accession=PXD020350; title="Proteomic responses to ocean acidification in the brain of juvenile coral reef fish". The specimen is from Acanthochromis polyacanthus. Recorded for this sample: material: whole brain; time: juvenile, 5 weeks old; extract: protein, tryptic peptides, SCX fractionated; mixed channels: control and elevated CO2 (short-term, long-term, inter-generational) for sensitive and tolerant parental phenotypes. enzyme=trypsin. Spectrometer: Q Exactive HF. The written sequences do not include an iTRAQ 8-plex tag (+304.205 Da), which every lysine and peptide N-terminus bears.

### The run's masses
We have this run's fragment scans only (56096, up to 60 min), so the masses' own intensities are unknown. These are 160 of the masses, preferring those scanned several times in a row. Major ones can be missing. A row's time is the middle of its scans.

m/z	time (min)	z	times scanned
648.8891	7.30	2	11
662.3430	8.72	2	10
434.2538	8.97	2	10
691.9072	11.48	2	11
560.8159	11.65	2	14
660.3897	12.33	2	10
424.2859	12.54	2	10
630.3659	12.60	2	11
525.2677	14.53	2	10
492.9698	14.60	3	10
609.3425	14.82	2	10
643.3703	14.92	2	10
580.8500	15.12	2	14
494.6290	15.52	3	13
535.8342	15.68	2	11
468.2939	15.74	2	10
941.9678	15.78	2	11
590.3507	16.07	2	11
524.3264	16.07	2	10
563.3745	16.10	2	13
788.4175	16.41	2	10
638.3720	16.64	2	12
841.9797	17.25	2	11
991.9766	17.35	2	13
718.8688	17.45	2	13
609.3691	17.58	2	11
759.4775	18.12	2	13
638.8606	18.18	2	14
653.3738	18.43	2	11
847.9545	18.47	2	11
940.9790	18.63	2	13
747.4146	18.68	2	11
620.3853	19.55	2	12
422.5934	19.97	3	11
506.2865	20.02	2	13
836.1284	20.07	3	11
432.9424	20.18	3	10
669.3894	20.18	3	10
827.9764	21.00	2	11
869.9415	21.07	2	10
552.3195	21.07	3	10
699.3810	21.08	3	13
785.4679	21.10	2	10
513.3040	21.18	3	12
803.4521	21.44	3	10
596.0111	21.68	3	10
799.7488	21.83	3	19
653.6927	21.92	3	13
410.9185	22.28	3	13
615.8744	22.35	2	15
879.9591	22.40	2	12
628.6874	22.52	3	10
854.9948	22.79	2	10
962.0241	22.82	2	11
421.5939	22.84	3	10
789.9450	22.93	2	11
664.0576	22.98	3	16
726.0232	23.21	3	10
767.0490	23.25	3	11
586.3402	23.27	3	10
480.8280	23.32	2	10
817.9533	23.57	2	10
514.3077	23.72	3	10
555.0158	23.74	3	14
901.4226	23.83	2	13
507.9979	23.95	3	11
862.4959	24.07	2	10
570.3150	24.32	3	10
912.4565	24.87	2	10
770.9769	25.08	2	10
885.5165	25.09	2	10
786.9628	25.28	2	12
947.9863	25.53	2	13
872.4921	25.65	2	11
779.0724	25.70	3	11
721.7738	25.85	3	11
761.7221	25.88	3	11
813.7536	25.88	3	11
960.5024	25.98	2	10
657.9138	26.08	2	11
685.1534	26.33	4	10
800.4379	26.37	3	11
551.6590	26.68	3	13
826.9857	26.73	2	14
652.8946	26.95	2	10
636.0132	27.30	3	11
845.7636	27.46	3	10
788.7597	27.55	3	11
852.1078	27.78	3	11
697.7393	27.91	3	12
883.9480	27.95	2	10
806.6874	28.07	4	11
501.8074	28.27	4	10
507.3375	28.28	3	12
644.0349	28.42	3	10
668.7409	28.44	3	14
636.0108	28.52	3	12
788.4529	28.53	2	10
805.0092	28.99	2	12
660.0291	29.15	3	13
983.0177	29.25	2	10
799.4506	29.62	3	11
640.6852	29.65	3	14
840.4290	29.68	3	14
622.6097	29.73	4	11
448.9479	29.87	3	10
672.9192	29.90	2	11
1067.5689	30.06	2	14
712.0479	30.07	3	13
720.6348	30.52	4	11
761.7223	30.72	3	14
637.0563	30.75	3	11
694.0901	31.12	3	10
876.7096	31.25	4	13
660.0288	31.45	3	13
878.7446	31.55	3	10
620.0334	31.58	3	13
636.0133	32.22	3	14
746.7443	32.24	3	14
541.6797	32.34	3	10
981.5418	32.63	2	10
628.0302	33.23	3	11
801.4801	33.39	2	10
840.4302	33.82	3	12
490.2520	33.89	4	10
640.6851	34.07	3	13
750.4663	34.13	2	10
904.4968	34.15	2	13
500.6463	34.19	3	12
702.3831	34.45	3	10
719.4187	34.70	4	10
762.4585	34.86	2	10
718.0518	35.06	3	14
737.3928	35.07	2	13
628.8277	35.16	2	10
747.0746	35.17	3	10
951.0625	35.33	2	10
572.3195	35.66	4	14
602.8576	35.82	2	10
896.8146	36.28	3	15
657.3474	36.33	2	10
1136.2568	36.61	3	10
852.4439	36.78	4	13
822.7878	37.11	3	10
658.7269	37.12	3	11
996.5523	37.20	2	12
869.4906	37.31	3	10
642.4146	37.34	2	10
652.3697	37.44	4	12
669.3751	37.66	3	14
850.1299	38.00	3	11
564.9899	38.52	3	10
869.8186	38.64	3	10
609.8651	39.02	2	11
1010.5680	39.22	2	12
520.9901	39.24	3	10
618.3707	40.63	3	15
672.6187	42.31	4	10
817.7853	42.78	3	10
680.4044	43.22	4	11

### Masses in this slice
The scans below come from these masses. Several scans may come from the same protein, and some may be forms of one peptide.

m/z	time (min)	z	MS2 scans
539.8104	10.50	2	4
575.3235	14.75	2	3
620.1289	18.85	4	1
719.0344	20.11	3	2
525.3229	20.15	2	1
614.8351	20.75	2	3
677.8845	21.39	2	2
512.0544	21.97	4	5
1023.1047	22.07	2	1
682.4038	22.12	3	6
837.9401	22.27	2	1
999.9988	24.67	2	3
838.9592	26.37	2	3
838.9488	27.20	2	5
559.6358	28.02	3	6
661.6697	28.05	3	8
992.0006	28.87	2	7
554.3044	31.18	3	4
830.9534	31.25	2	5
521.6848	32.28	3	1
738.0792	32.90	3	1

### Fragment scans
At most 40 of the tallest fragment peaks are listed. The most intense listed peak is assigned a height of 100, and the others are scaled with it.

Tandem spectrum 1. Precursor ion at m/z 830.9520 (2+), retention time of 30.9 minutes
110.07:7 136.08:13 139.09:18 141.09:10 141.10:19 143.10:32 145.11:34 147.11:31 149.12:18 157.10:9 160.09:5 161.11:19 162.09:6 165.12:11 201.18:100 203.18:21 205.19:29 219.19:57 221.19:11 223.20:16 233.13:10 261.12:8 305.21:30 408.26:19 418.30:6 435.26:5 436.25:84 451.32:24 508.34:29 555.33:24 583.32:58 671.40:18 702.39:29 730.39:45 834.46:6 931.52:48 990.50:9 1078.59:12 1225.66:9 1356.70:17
Ions assigned: 451.32 = y_1 +K, 508.34 = y_2 +G, 671.40 = y_3 +Y, 834.46 = y_4 +Y, 931.52 = y_5 +P, 1078.59 = y_6 +F, 1225.66 = y_7 +F, 436.25 = b_1 +M, 583.32 = b_2 +F, 730.39 = b_3 +F, 990.50 = b_5 +PY, 408.26 = a_1, 555.33 = a_2, 702.39 = a_3, 233.13 = internal-PY-CO, 261.12 = internal-PY, 136.08 = immonium Y, 305.21 = intact tag
Call: MFFPYYGK [99%]
From: Sodium/potassium-transporting ATPase subunit beta (A0A3Q1EAW8)

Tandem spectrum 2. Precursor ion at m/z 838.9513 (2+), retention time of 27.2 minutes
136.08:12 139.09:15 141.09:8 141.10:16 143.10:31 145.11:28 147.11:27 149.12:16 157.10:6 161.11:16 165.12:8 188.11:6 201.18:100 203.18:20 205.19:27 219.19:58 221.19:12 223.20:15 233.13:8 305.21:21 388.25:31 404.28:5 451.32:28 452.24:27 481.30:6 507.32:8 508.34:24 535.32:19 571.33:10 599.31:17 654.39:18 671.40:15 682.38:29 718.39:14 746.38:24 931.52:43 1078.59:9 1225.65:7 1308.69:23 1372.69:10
Relative to scan 1, the neutral mass is about 16.00 Da heavier. The peaks in common include scan 1's y_1, y_2, y_3, y_5, y_6 and y_7. Moved by the same mass: scan 1's b_1 to 452.24, b_2 to 599.31, b_3 to 746.38.
Ions assigned: 451.32 = y_1 +K, 508.34 = y_2 +G, 671.40 = y_3 +Y, 931.52 = y_5 +PY, 1078.59 = y_6 +F, 1225.65 = y_7 +F, 452.24 = b_1 +M(ox), 599.31 = b_2 +F, 746.38 = b_3 +F, 535.32 = b_2-CH4SO, 682.38 = b_3-CH4SO, 718.39 = a_3, 136.08 = immonium Y, 305.21 = intact tag
Call: M(ox)FFPYYGK [98%]
From: Sodium/potassium-transporting ATPase subunit beta (A0A3Q1EAW8)

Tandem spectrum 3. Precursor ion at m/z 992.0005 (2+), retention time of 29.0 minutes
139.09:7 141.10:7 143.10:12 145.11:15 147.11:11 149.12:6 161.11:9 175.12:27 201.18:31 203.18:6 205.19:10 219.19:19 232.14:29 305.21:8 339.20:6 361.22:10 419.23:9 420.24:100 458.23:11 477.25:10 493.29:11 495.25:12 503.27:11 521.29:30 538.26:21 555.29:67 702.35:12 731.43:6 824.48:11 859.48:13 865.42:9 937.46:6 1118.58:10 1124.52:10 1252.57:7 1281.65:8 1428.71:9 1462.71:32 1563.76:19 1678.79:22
Ions assigned: 175.12 = y_1 +R, 232.14 = y_2 +G, 458.23 = y_4 +PE, 555.29 = y_5 +P, 702.35 = y_6 +F, 865.42 = y_7 +Y, 1124.52 = y_9 +MQ, 1252.57 = y_10 +Q, 1462.71 = y_12 +PL, 1563.76 = y_13 +T, 420.24 = b_1 +D, 521.29 = b_2 +T, 731.43 = b_4 +PL, 859.48 = b_5 +Q, 1118.58 = b_7 +MQ, 1281.65 = b_8 +Y, 1428.71 = b_9 +F, 538.26 = y_5-NH3, 503.27 = b_2-H2O, 493.29 = a_2, 339.20 = internal-PLQ
Call: DTPLQMQYFPPEGR [99%]
From: Sodium/potassium-transporting ATPase subunit beta (A0A3Q1EAW8)

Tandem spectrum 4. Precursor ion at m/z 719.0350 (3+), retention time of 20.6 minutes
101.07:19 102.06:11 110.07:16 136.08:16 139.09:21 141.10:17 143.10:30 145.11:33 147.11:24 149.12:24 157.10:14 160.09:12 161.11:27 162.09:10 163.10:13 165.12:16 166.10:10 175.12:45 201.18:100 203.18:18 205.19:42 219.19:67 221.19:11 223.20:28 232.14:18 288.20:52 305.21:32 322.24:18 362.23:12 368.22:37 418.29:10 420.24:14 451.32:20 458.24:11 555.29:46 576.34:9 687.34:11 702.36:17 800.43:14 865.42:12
Against scan 3, the neutral mass is about 172.10 Da heavier. Recurring here: scan 3's y_1, y_2, y_4, y_5, y_6 and y_7.
Ions assigned: 175.12 = y_1 +R, 232.14 = y_2 +G, 458.24 = y_4 +PE, 555.29 = y_5 +P, 702.36 = y_6 +F, 865.42 = y_7 +Y, 576.34 = b_2 +RD, 101.07 = immonium Q, 102.06 = immonium E, 136.08 = immonium Y
Call: RDTPLQM(ox)QYFPPEGR [98%]
From: Sodium/potassium-transporting ATPase subunit beta (A0A3Q1EAW8)

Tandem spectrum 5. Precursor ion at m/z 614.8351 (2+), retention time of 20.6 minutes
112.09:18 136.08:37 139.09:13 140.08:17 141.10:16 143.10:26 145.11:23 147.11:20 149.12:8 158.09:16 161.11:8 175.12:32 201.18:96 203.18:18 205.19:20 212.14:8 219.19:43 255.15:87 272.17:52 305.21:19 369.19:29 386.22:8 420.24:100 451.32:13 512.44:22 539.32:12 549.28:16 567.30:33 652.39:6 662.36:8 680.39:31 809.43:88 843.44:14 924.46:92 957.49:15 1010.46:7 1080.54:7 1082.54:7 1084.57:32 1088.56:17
Ions assigned: 175.12 = y_1 +R, 272.17 = y_2 +P, 386.22 = y_3 +N, 549.28 = y_4 +Y, 662.36 = y_5 +I, 809.43 = y_6 +F, 420.24 = b_1 +D, 567.30 = b_2 +F, 680.39 = b_3 +I, 843.44 = b_4 +Y, 957.49 = b_5 +N, 158.09 = y_1-NH3, 255.15 = y_2-NH3, 369.19 = y_3-NH3, 539.32 = a_2, 652.39 = a_3, 112.09 = immonium R-NH3, 136.08 = immonium Y, 305.21 = intact tag
Call: DFIYNPR [99%]
From: Sodium/potassium-transporting ATPase subunit beta (A0A3Q1EAW8)

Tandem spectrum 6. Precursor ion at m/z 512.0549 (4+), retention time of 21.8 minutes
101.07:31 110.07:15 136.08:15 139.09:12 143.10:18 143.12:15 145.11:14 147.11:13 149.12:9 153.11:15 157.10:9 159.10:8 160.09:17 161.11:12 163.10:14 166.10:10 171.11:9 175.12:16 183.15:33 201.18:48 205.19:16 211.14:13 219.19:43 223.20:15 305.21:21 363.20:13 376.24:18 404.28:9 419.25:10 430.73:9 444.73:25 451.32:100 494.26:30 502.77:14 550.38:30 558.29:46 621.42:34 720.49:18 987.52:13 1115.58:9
Ions assigned: 451.32 = y_1 +K, 550.38 = y_2 +V, 621.42 = y_3 +A, 720.49 = y_4 +V, 376.24 = b_1 +A, 363.20 = b_4^2 +HPD, 444.73 = b_5^2 +Y, 987.52 = b_6 +V, 494.26 = b_6^2, 1115.58 = b_7 +Q, 558.29 = b_7^2, 143.12 = internal-VA-CO, 171.11 = internal-VA, 183.15 = internal-PL-CO, 211.14 = internal-PL, 101.07 = immonium Q, 110.07 = immonium H, 136.08 = immonium Y, 305.21 = intact tag
Call: AHPDYVQPLVAVK [99%]
From: Sodium/potassium-transporting ATPase subunit beta (A0A3Q1EAW8)

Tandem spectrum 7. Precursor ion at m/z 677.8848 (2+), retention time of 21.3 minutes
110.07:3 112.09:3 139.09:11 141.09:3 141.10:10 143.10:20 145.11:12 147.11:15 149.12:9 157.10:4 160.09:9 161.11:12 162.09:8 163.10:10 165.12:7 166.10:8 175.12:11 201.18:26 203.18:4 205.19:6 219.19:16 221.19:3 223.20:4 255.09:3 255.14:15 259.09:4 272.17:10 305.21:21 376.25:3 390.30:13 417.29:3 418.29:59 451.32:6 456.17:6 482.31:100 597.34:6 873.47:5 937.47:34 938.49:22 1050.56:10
Ions assigned: 175.12 = y_1 +R, 272.17 = y_2 +P, 482.31 = y_4 +PL, 597.34 = y_5 +D, 937.47 = y_8 +PQD, 418.29 = b_1 +I, 255.14 = y_2-NH3, 390.30 = a_1, 456.17 = internal-PQDD, 112.09 = immonium R-NH3, 305.21 = intact tag
Call: IPQDDPLPR [99%]
From: GTPase-activating protein and VPS9 domain-containing protein 1 (A0A3Q1FI02)

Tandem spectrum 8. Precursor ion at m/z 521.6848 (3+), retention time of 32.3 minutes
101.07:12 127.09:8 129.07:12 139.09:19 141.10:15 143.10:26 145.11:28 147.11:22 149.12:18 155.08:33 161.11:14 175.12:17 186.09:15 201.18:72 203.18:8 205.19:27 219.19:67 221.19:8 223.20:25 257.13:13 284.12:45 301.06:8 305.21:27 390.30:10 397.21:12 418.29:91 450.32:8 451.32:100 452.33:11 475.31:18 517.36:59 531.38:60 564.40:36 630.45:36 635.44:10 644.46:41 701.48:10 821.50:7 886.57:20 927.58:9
Ions assigned: 451.32 = y_1 +K, 564.40 = y_2 +L, 418.29 = b_1 +L, 517.36 = b_2 +V, 630.45 = b_3 +I, 701.48 = b_4 +A, 886.57 = b_6 +GQ, 390.30 = a_1, 257.13 = internal-AGQ, 101.07 = immonium Q, 305.21 = intact tag
Call: LVIAGQLLK [99%]
From: Short-chain specific acyl-CoA dehydrogenase, mitochondrial (A0A3Q1G2R7)

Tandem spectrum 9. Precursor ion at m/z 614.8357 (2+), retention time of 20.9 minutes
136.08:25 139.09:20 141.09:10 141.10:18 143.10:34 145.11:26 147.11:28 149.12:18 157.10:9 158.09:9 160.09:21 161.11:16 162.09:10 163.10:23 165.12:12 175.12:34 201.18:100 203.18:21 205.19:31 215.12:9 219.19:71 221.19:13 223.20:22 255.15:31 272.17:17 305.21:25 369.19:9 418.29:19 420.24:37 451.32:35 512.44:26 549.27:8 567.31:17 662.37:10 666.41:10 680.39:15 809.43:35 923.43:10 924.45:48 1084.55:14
The same precursor as scan 5 and at about the same time. Recurring here: scan 5's b_1, b_2, b_3, y_1, y_2, y_4, y_5 and y_6.
Ions assigned: 175.12 = y_1 +R, 272.17 = y_2 +P, 549.27 = y_4 +YN, 662.37 = y_5 +I, 809.43 = y_6 +F, 420.24 = b_1 +D, 567.31 = b_2 +F, 680.39 = b_3 +I, 158.09 = y_1-NH3, 255.15 = y_2-NH3, 369.19 = y_3-NH3, 136.08 = immonium Y, 305.21 = intact tag
Call: DFIYNPR [99%]
From: Sodium/potassium-transporting ATPase subunit beta (A0A3Q1EAW8)

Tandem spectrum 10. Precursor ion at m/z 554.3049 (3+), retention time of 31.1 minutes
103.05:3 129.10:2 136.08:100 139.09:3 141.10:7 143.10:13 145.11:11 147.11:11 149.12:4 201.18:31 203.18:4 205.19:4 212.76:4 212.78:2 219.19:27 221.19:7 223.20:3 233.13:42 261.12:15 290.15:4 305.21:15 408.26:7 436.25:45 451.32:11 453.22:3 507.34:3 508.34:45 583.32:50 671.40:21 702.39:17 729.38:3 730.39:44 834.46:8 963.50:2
The same neutral mass as scan 1, in a different charge state and at about the same time. Recurring here: scan 1's b_1, b_2, b_3, y_1, y_2, y_3 and y_4.
Ions assigned: 451.32 = y_1 +K, 508.34 = y_2 +G, 671.40 = y_3 +Y, 834.46 = y_4 +Y, 436.25 = b_1 +M, 583.32 = b_2 +F, 730.39 = b_3 +F, 408.26 = a_1, 702.39 = a_3, 233.13 = internal-PY-CO, 261.12 = internal-PY, 136.08 = immonium Y, 305.21 = intact tag
Call: MFFPYYGK [99%]
From: Sodium/potassium-transporting ATPase subunit beta (A0A3Q1EAW8)

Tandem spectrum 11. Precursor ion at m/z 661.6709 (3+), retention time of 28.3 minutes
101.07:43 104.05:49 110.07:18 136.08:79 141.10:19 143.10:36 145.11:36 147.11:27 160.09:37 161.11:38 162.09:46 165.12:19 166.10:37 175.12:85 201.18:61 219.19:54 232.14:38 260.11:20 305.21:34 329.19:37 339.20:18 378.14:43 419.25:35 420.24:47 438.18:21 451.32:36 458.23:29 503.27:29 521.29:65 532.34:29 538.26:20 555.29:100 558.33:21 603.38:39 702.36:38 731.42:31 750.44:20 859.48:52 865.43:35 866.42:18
The same neutral mass as scan 3, at another charge. Shared peaks include scan 3's b_4, b_5, y_1, y_2, y_4, y_5, y_6 and y_7.
Ions assigned: 175.12 = y_1 +R, 232.14 = y_2 +G, 458.23 = y_4 +PE, 555.29 = y_5 +P, 702.36 = y_6 +F, 865.43 = y_7 +Y, 420.24 = b_1 +D, 521.29 = b_2 +T, 731.42 = b_4 +PL, 859.48 = b_5 +Q, 538.26 = y_5-NH3, 503.27 = b_2-H2O, 260.11 = internal-QM, 339.20 = internal-PLQ, 101.07 = immonium Q, 104.05 = immonium M, 136.08 = immonium Y, 305.21 = intact tag
Call: DTPLQMQYFPPEGR [99%]
From: Sodium/potassium-transporting ATPase subunit beta (A0A3Q1EAW8)

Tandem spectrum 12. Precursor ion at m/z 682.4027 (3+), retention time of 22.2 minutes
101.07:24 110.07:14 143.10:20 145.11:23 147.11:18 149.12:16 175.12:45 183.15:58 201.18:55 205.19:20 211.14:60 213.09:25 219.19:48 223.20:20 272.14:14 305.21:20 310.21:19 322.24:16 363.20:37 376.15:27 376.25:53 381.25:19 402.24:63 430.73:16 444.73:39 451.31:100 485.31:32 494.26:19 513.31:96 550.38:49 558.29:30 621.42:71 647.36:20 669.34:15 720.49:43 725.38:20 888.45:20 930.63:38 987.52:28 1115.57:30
The same neutral mass as scan 6, in a different charge state and at about the same time. The peaks in common include that scan's b_6, b_6^2, b_7, b_7^2, y_1, y_2, y_3 and y_4.
Ions assigned: 451.31 = y_1 +K, 550.38 = y_2 +V, 621.42 = y_3 +A, 720.49 = y_4 +V, 930.63 = y_6 +PL, 376.25 = b_1 +A, 513.31 = b_2 +H, 725.38 = b_4 +PD, 363.20 = b_4^2, 888.45 = b_5 +Y, 444.73 = b_5^2, 987.52 = b_6 +V, 494.26 = b_6^2, 1115.57 = b_7 +Q, 558.29 = b_7^2, 485.31 = a_2, 183.15 = internal-PL-CO, 211.14 = internal-PL, 213.09 = internal-PD, 310.21 = internal-PLV, 376.15 = internal-PDY, 381.25 = internal-PLVA, 101.07 = immonium Q, 110.07 = immonium H, 305.21 = intact tag
Call: AHPDYVQPLVAVK [99%]
From: Sodium/potassium-transporting ATPase subunit beta (A0A3Q1EAW8)

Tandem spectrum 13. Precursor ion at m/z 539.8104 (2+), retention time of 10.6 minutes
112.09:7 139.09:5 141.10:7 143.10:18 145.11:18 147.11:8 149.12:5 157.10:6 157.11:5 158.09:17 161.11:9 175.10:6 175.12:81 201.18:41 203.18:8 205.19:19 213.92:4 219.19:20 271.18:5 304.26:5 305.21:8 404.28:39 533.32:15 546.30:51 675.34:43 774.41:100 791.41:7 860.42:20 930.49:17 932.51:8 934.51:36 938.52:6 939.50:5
Ions assigned: 175.12 = y_1 +R, 546.30 = y_5, 675.34 = y_6 +E, 404.28 = b_1 +V, 533.32 = b_2 +E, 791.41 = b_5 +GSN, 158.09 = y_1-NH3, 271.18 = y_2-NH3, 112.09 = immonium R-NH3, 305.21 = intact tag
Call: VEGSNLR [95%]
From: Sodium/potassium-transporting ATPase subunit beta (A0A3Q1EAW8)

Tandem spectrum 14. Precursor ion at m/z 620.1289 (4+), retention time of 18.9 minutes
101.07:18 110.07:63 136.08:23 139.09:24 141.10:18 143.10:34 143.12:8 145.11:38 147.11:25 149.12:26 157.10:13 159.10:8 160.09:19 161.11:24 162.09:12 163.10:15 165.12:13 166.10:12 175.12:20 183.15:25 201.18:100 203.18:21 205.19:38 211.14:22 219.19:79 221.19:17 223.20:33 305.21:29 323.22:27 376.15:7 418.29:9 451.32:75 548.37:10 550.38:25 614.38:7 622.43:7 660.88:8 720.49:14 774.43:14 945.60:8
Relative to scan 6, the neutral mass is about 432.30 Da heavier. The peaks in common include scan 6's y_1, y_2 and y_4. Moved by the same mass, divided by the ion's charge: scan 6's b_5^2 to 660.88 (b_6^2 here), b_7^2 to 774.43 (b_8^2 here).
Ions assigned: 451.32 = y_1 +K, 550.38 = y_2 +V, 720.49 = y_4 +VA, 945.60 = b_3 +KAH, 660.88 = b_6^2 +PDY, 774.43 = b_8^2 +VQ, 376.15 = internal-PDY, 101.07 = immonium Q, 110.07 = immonium H, 136.08 = immonium Y, 305.21 = intact tag
Call: KAHPDYVQPLVAVK [90%]
From: Sodium/potassium-transporting ATPase subunit beta (A0A3Q1EAW8)

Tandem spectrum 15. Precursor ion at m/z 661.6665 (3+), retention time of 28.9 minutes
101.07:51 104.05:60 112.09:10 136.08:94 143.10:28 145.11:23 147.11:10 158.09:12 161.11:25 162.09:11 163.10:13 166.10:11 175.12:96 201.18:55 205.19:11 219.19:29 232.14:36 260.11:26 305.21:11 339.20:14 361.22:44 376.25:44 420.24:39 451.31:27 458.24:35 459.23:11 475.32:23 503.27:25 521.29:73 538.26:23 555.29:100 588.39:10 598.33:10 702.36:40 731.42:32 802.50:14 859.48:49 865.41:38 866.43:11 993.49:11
Same neutral mass as scan 3, at another charge and at about the same time. Recurring here: scan 3's b_4, b_5, y_1, y_2, y_4, y_5, y_6 and y_7.
Ions assigned: 175.12 = y_1 +R, 232.14 = y_2 +G, 458.24 = y_4 +PE, 555.29 = y_5 +P, 702.36 = y_6 +F, 865.41 = y_7 +Y, 993.49 = y_8 +Q, 420.24 = b_1 +D, 521.29 = b_2 +T, 731.42 = b_4 +PL, 859.48 = b_5 +Q, 158.09 = y_1-NH3, 538.26 = y_5-NH3, 503.27 = b_2-H2O, 260.11 = internal-QM, 339.20 = internal-PLQ, 101.07 = immonium Q, 104.05 = immonium M, 112.09 = immonium R-NH3, 136.08 = immonium Y, 305.21 = intact tag
Call: DTPLQMQYFPPEGR [99%]
From: Sodium/potassium-transporting ATPase subunit beta (A0A3Q1EAW8)

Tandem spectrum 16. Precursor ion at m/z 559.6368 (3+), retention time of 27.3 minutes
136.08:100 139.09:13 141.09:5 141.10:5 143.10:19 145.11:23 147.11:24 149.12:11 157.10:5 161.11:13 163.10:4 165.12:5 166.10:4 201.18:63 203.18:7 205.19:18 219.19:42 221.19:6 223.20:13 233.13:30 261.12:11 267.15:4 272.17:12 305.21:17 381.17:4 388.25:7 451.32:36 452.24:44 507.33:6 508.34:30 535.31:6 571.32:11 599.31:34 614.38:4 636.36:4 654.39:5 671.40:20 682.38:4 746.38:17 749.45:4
Same neutral mass as scan 2, in a different charge state and at about the same time. The peaks in common include that scan's b_1, b_2, b_3, y_1, y_2 and y_3.
Ions assigned: 451.32 = y_1 +K, 508.34 = y_2 +G, 671.40 = y_3 +Y, 452.24 = b_1 +M(ox), 599.31 = b_2 +F, 746.38 = b_3 +F, 535.31 = b_2-CH4SO, 682.38 = b_3-CH4SO, 571.32 = a_2, 233.13 = internal-PY-CO, 261.12 = internal-PY, 136.08 = immonium Y, 305.21 = intact tag
Call: M(ox)FFPYYGK [90%] or MYFPYYGK [10%]
More than one peptide fits the precursor and some of the fragments.
From: Sodium/potassium-transporting ATPase subunit beta (A0A3Q1EAW8)

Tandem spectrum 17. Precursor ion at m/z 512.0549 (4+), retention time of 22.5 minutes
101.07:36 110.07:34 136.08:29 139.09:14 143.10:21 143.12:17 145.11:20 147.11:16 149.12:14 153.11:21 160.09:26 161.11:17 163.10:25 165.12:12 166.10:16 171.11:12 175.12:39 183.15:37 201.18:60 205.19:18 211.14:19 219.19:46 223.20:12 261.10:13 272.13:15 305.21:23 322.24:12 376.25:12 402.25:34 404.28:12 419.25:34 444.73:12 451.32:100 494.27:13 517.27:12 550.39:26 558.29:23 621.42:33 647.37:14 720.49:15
The same precursor as scan 6. Recurring here: scan 6's b_1, b_5^2, b_6^2, b_7^2, y_1, y_2, y_3 and y_4.
Ions assigned: 451.32 = y_1 +K, 550.39 = y_2 +V, 621.42 = y_3 +A, 720.49 = y_4 +V, 376.25 = b_1 +A, 444.73 = b_5^2, 494.27 = b_6^2 +V, 558.29 = b_7^2 +Q, 101.07 = immonium Q, 110.07 = immonium H, 136.08 = immonium Y, 305.21 = intact tag
Call: AHPDYVQPLVAVK [99%]
From: Sodium/potassium-transporting ATPase subunit beta (A0A3Q1EAW8)

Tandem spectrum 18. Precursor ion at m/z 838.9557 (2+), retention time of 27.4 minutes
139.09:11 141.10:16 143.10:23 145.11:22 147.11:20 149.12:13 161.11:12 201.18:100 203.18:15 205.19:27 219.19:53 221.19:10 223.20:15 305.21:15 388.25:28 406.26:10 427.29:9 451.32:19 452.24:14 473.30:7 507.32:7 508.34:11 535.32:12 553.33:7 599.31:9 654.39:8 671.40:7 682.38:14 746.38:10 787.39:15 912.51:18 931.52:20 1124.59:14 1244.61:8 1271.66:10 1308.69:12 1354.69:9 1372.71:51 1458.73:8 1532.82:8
The same neutral mass as scan 16, in a different charge state and at about the same time. Shared peaks include scan 16's b_1, b_2, b_3, y_1, y_2 and y_3.
Ions assigned: 451.32 = y_1 +K, 508.34 = y_2 +G, 671.40 = y_3 +Y, 931.52 = y_5 +PY, 452.24 = b_1 +M(ox), 599.31 = b_2 +F, 746.38 = b_3 +F, 535.32 = b_2-CH4SO, 682.38 = b_3-CH4SO, 305.21 = intact tag
Call: M(ox)FFPYYGK [80%] or MYFPYYGK [10%]
More than one peptide fits the precursor and some of the fragments.
From: Sodium/potassium-transporting ATPase subunit beta (A0A3Q1EAW8), if the peptide is right

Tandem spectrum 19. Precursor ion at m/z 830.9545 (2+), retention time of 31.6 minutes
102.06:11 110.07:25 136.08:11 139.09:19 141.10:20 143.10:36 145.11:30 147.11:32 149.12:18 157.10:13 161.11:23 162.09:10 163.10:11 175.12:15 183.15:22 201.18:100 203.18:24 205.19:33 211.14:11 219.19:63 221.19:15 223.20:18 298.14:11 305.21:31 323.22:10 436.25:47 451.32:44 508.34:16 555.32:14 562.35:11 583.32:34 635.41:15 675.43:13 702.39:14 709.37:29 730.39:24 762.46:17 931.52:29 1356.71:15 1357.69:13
The same neutral mass as scan 10, in a different charge state. The peaks in common include scan 10's b_1, b_2, b_3, y_1 and y_2.
Ions assigned: 451.32 = y_1 +K, 508.34 = y_2 +G, 931.52 = y_5 +PYY, 436.25 = b_1 +M, 583.32 = b_2 +F, 730.39 = b_3 +F, 555.32 = a_2, 702.39 = a_3, 136.08 = immonium Y, 305.21 = intact tag
Call: MFFPYYGK [99%]
From: Sodium/potassium-transporting ATPase subunit beta (A0A3Q1EAW8)

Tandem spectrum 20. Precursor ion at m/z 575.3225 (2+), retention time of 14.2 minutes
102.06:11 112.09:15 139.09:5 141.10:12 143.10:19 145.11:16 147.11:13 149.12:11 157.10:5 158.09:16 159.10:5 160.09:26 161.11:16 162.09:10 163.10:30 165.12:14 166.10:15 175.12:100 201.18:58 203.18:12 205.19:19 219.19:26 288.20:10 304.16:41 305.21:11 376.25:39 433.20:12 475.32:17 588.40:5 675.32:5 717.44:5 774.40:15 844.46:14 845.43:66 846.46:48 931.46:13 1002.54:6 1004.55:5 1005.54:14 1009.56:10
Ions assigned: 175.12 = y_1 +R, 304.16 = y_2 +E, 433.20 = y_3 +E, 675.32 = y_5 +LE, 774.40 = y_6 +V, 376.25 = b_1 +A, 475.32 = b_2 +V, 588.40 = b_3 +L, 717.44 = b_4 +E, 158.09 = y_1-NH3, 102.06 = immonium E, 112.09 = immonium R-NH3, 305.21 = intact tag
Call: AVLEEER [99%]
From: Myosin-10-like (A0A3Q1EQU4)

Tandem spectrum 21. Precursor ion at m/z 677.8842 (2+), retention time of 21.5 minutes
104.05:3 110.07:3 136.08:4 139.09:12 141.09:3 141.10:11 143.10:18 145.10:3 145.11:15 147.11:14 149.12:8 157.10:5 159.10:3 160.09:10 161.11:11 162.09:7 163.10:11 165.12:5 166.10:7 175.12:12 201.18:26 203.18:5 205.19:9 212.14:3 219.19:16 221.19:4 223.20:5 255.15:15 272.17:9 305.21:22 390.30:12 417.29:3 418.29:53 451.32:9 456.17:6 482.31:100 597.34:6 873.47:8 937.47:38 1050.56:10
Same precursor as scan 7 and at about the same time. Recurring here: scan 7's b_1, y_1, y_2, y_4, y_5 and y_8.
Ions assigned: 175.12 = y_1 +R, 272.17 = y_2 +P, 482.31 = y_4 +PL, 597.34 = y_5 +D, 937.47 = y_8 +PQD, 418.29 = b_1 +I, 873.47 = b_5, 255.15 = y_2-NH3, 390.30 = a_1, 456.17 = internal-PQDD
Call: IPQDDPLPR [99%]
From: GTPase-activating protein and VPS9 domain-containing protein 1 (A0A3Q1FI02)

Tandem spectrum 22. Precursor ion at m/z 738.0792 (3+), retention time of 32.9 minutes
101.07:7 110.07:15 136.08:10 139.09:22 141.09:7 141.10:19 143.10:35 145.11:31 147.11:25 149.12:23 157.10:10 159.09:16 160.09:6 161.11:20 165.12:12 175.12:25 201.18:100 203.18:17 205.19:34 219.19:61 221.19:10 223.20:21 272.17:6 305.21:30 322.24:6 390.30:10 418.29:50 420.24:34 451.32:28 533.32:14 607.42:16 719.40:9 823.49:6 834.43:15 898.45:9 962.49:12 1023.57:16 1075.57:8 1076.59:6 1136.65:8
Ions assigned: nothing assigned
Call: no peptide assigned
Several fragments fit a peptide of similar m/z: DLWDQLIAETDKR, charge 3, m/z 737.75; its peaks: 175.12 = y_1, 533.32 = b_2, 607.42 = y_2, 719.40 = b_3, 823.49 = y_4, 834.43 = b_4, 962.49 = b_5, 1023.57 = y_6, 1075.57 = b_6

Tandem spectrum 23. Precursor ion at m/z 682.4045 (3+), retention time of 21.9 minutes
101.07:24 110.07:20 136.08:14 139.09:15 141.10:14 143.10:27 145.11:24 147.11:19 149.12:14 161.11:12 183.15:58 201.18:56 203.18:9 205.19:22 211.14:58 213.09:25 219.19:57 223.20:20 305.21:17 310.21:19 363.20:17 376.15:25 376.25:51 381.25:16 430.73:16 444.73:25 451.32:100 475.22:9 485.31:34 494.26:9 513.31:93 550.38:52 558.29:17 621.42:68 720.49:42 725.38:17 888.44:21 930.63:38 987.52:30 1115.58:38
The same neutral mass as scan 6, at another charge and at about the same time. Shared peaks include scan 6's b_6, b_6^2, b_7, b_7^2, y_1, y_2, y_3 and y_4.
Ions assigned: 451.32 = y_1 +K, 550.38 = y_2 +V, 621.42 = y_3 +A, 720.49 = y_4 +V, 930.63 = y_6 +PL, 376.25 = b_1 +A, 513.31 = b_2 +H, 725.38 = b_4 +PD, 363.20 = b_4^2, 888.44 = b_5 +Y, 444.73 = b_5^2, 987.52 = b_6 +V, 494.26 = b_6^2, 1115.58 = b_7 +Q, 558.29 = b_7^2, 485.31 = a_2, 183.15 = internal-PL-CO, 211.14 = internal-PL, 213.09 = internal-PD, 310.21 = internal-PLV, 376.15 = internal-PDY, 475.22 = internal-PDYV, 101.07 = immonium Q, 110.07 = immonium H, 136.08 = immonium Y, 305.21 = intact tag
Call: AHPDYVQPLVAVK [99%]
From: Sodium/potassium-transporting ATPase subunit beta (A0A3Q1EAW8)

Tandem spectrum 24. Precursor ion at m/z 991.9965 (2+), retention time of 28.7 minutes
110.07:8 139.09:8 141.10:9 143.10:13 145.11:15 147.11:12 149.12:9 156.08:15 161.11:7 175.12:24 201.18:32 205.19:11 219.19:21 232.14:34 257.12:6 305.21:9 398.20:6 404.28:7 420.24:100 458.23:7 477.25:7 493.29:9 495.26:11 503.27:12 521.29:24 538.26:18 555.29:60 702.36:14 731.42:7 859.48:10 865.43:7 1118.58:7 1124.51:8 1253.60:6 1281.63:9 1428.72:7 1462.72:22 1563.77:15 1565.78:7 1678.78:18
Same neutral mass as scan 15, in a different charge state and at about the same time. The peaks in common include scan 15's b_4, b_5, y_1, y_2, y_4, y_5, y_6 and y_7.
Ions assigned: 175.12 = y_1 +R, 232.14 = y_2 +G, 458.23 = y_4 +PE, 555.29 = y_5 +P, 702.36 = y_6 +F, 865.43 = y_7 +Y, 1124.51 = y_9 +MQ, 1462.72 = y_12 +PLQ, 1563.77 = y_13 +T, 420.24 = b_1 +D, 521.29 = b_2 +T, 731.42 = b_4 +PL, 859.48 = b_5 +Q, 1118.58 = b_7 +MQ, 1281.63 = b_8 +Y, 1428.72 = b_9 +F, 538.26 = y_5-NH3, 503.27 = b_2-H2O, 493.29 = a_2, 305.21 = intact tag
Call: DTPLQMQYFPPEGR [99%]
From: Sodium/potassium-transporting ATPase subunit beta (A0A3Q1EAW8)

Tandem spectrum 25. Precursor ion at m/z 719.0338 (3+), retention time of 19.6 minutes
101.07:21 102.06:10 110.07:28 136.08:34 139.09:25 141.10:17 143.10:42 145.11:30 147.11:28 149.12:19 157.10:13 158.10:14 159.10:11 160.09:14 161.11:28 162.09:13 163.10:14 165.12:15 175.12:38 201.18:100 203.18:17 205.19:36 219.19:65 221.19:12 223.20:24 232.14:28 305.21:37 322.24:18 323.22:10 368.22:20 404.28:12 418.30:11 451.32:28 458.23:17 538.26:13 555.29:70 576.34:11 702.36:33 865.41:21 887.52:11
The same precursor as scan 4. The peaks in common include scan 4's b_2, y_1, y_2, y_4, y_5, y_6 and y_7.
Ions assigned: 175.12 = y_1 +R, 232.14 = y_2 +G, 458.23 = y_4 +PE, 555.29 = y_5 +P, 702.36 = y_6 +F, 865.41 = y_7 +Y, 576.34 = b_2 +RD, 887.52 = b_5 +TPL, 538.26 = y_5-NH3, 101.07 = immonium Q, 102.06 = immonium E, 136.08 = immonium Y, 305.21 = intact tag
Call: RDTPLQM(ox)QYFPPEGR [99%]
From: Sodium/potassium-transporting ATPase subunit beta (A0A3Q1EAW8)

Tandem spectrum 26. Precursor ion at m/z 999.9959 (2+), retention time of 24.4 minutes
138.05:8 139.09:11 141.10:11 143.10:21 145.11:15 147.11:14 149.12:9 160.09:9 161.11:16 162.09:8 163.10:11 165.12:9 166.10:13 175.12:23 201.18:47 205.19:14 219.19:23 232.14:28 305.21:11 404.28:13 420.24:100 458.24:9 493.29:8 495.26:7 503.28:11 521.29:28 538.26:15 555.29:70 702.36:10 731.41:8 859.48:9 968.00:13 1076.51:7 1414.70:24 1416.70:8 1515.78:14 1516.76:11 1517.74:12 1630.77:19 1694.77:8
Compared with scan 11, the neutral mass is about 15.99 Da heavier. Recurring here: scan 11's b_1, b_2, b_5, y_1, y_2, y_4, y_5 and y_6.
Ions assigned: 175.12 = y_1 +R, 232.14 = y_2 +G, 458.24 = y_4 +PE, 555.29 = y_5 +P, 702.36 = y_6 +F, 420.24 = b_1 +D, 521.29 = b_2 +T, 859.48 = b_5 +PLQ, 538.26 = y_5-NH3, 1076.51 = y_9-CH4SO, 1414.70 = y_12-CH4SO, 503.28 = b_2-H2O, 493.29 = a_2, 968.00 = p-CH4SO^2, 305.21 = intact tag
Call: DTPLQM(ox)QYFPPEGR [99%]
From: Sodium/potassium-transporting ATPase subunit beta (A0A3Q1EAW8)

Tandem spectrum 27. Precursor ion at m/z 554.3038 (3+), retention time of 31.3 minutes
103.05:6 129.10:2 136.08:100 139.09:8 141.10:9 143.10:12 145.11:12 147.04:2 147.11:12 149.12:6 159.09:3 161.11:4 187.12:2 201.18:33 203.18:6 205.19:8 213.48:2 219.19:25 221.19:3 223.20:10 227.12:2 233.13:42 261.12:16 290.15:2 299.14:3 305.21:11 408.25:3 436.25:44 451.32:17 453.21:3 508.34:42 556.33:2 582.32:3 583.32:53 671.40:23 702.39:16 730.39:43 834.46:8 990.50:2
The same neutral mass as scan 1, at another charge and at about the same time. Shared peaks include scan 1's b_1, b_2, b_3, b_5, y_1, y_2, y_3 and y_4.
Ions assigned: 451.32 = y_1 +K, 508.34 = y_2 +G, 671.40 = y_3 +Y, 834.46 = y_4 +Y, 436.25 = b_1 +M, 583.32 = b_2 +F, 730.39 = b_3 +F, 990.50 = b_5 +PY, 408.25 = a_1, 702.39 = a_3, 233.13 = internal-PY-CO, 261.12 = internal-PY, 136.08 = immonium Y, 305.21 = intact tag
Call: MFFPYYGK [99%]
From: Sodium/potassium-transporting ATPase subunit beta (A0A3Q1EAW8)

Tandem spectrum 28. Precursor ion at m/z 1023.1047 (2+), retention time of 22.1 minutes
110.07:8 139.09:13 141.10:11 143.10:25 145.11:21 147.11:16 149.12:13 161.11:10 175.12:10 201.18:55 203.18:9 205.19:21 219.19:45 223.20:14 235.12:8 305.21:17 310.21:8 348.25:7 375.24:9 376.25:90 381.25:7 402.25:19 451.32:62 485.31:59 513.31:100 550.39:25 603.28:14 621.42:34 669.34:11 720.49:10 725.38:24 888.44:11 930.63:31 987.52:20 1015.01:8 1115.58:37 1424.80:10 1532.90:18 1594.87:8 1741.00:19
The same neutral mass as scan 23, in a different charge state and at about the same time. The peaks in common include that scan's b_5, b_6, b_7, y_1, y_2, y_3, y_4 and y_6.
Ions assigned: 451.32 = y_1 +K, 550.39 = y_2 +V, 621.42 = y_3 +A, 720.49 = y_4 +V, 930.63 = y_6 +PL, 1532.90 = y_11, 376.25 = b_1 +A, 513.31 = b_2 +H, 725.38 = b_4 +PD, 888.44 = b_5 +Y, 987.52 = b_6 +V, 1115.58 = b_7 +Q, 1594.87 = b_12, 348.25 = a_1, 485.31 = a_2, 235.12 = internal-HP, 310.21 = internal-PLV, 381.25 = internal-PLVA, 603.28 = internal-PDYVQ, 110.07 = immonium H, 305.21 = intact tag
Call: AHPDYVQPLVAVK [99%]
From: Sodium/potassium-transporting ATPase subunit beta (A0A3Q1EAW8)

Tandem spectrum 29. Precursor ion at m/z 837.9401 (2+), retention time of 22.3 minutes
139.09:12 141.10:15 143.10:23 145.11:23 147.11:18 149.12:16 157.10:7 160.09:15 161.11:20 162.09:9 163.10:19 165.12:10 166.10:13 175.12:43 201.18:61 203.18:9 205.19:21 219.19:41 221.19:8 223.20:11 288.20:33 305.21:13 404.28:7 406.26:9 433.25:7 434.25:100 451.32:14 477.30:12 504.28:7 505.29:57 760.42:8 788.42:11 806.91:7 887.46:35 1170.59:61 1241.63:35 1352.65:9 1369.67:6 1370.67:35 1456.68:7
Ions assigned: 175.12 = y_1 +R, 288.20 = y_2 +I, 504.28 = y_4 +SE, 887.46 = y_8, 1170.59 = y_10 +PW, 1241.63 = y_11 +A, 434.25 = b_1 +E, 505.29 = b_2 +A, 788.42 = b_4 +PW, 1369.67 = b_10-H2O, 406.26 = a_1, 477.30 = a_2, 305.21 = intact tag
Call: EAPWPSAQSEIR [99%]
From: GTPase-activating protein and VPS9 domain-containing protein 1 (A0A3Q1FI02)

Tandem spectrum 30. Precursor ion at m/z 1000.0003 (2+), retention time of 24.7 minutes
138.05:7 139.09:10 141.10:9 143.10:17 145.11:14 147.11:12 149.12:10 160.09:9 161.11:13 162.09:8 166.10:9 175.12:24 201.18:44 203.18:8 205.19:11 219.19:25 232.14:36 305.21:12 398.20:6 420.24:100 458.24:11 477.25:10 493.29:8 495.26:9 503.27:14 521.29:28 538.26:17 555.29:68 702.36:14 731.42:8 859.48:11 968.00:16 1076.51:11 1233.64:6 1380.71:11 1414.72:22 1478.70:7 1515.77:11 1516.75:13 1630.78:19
Same precursor as scan 26 and at about the same time. The peaks in common include scan 26's b_1, b_2, b_5, y_1, y_2, y_4, y_5 and y_6.
Ions assigned: 175.12 = y_1 +R, 232.14 = y_2 +G, 458.24 = y_4 +PE, 555.29 = y_5 +P, 702.36 = y_6 +F, 1478.70 = y_12, 420.24 = b_1 +D, 521.29 = b_2 +T, 731.42 = b_4 +PL, 859.48 = b_5 +Q, 538.26 = y_5-NH3, 1076.51 = y_9-CH4SO, 1414.72 = y_12-CH4SO, 1515.77 = y_13-CH4SO, 503.27 = b_2-H2O, 1233.64 = b_8-CH4SO, 1380.71 = b_9-CH4SO, 493.29 = a_2, 968.00 = p-CH4SO^2, 305.21 = intact tag
Call: DTPLQM(ox)QYFPPEGR [99%]
From: Sodium/potassium-transporting ATPase subunit beta (A0A3Q1EAW8)

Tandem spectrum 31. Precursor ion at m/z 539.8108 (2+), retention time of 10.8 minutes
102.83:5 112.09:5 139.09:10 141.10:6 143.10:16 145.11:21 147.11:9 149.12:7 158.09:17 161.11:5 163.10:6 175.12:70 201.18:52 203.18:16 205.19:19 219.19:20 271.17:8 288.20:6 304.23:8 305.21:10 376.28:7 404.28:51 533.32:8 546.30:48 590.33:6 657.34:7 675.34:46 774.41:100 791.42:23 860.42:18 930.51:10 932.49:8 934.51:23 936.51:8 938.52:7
Same precursor as scan 13 and at about the same time. Shared peaks include scan 13's b_1, b_2, b_5, y_1, y_5 and y_6.
Ions assigned: 175.12 = y_1 +R, 288.20 = y_2 +L, 546.30 = y_5 +GSN, 675.34 = y_6 +E, 404.28 = b_1 +V, 533.32 = b_2 +E, 791.42 = b_5 +GSN, 158.09 = y_1-NH3, 271.17 = y_2-NH3, 657.34 = y_6-H2O, 376.28 = a_1, 112.09 = immonium R-NH3
Call: VEGSNLR [95%]
From: Sodium/potassium-transporting ATPase subunit beta (A0A3Q1EAW8)

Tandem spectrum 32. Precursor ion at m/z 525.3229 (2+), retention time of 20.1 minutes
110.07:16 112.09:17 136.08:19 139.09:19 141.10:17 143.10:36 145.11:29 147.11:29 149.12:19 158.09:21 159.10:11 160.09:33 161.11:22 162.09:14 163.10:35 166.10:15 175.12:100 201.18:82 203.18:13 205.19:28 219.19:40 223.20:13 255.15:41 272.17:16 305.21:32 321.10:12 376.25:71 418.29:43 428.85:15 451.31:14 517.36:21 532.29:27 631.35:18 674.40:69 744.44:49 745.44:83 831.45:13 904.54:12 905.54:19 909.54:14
Ions assigned: nothing assigned
Call: not identified

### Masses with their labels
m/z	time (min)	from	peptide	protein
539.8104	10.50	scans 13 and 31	VEGSNLR	Sodium/potassium-transporting ATPase subunit beta (A0A3Q1EAW8)
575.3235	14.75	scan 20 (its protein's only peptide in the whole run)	AVLEEER	Myosin-10-like (A0A3Q1EQU4) (rests on one peptide)
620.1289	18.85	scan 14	KAHPDYVQPLVAVK	Sodium/potassium-transporting ATPase subunit beta (A0A3Q1EAW8)
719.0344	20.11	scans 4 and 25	RDTPLQM(ox)QYFPPEGR	Sodium/potassium-transporting ATPase subunit beta (A0A3Q1EAW8)
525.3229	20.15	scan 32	no label	-
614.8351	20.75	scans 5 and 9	DFIYNPR	Sodium/potassium-transporting ATPase subunit beta (A0A3Q1EAW8)
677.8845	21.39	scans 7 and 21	IPQDDPLPR	GTPase-activating protein and VPS9 domain-containing protein 1 (A0A3Q1FI02)
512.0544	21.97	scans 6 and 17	AHPDYVQPLVAVK	Sodium/potassium-transporting ATPase subunit beta (A0A3Q1EAW8)
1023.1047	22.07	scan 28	AHPDYVQPLVAVK	Sodium/potassium-transporting ATPase subunit beta (A0A3Q1EAW8)
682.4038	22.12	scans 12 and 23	AHPDYVQPLVAVK	Sodium/potassium-transporting ATPase subunit beta (A0A3Q1EAW8)
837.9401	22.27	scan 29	EAPWPSAQSEIR	GTPase-activating protein and VPS9 domain-containing protein 1 (A0A3Q1FI02)
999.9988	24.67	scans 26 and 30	DTPLQM(ox)QYFPPEGR	Sodium/potassium-transporting ATPase subunit beta (A0A3Q1EAW8)
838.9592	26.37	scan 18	M(ox)FFPYYGK (uncertain)	Sodium/potassium-transporting ATPase subunit beta (A0A3Q1EAW8), if the peptide is right
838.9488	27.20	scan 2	M(ox)FFPYYGK	Sodium/potassium-transporting ATPase subunit beta (A0A3Q1EAW8)
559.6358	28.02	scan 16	M(ox)FFPYYGK	Sodium/potassium-transporting ATPase subunit beta (A0A3Q1EAW8)
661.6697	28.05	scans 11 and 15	DTPLQMQYFPPEGR	Sodium/potassium-transporting ATPase subunit beta (A0A3Q1EAW8)
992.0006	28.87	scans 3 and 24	DTPLQMQYFPPEGR	Sodium/potassium-transporting ATPase subunit beta (A0A3Q1EAW8)
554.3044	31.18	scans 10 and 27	MFFPYYGK	Sodium/potassium-transporting ATPase subunit beta (A0A3Q1EAW8)
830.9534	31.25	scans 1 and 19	MFFPYYGK	Sodium/potassium-transporting ATPase subunit beta (A0A3Q1EAW8)
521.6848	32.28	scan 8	LVIAGQLLK	Short-chain specific acyl-CoA dehydrogenase, mitochondrial (A0A3Q1G2R7)
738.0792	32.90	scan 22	no label	-

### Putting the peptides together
- Scans 1, 2, 3, 4, 5, 6, 9, 10, 11, 12, 13, 14, 15, 16, 17, 19, 23, 24, 25, 26, 27, 28, 30 and 31: 7 peptides of Sodium/potassium-transporting ATPase subunit beta (A0A3Q1EAW8). These scans cover residues 109-115, 284-298, 302-323 and 341-347 of its 367 residues. Scan 18 may belong here too.
- Scans 7, 21 and 29: 2 peptides of GTPase-activating protein and VPS9 domain-containing protein 1 (A0A3Q1FI02). These scans cover residues 1037-1045 and 1379-1390 of its 1486 residues.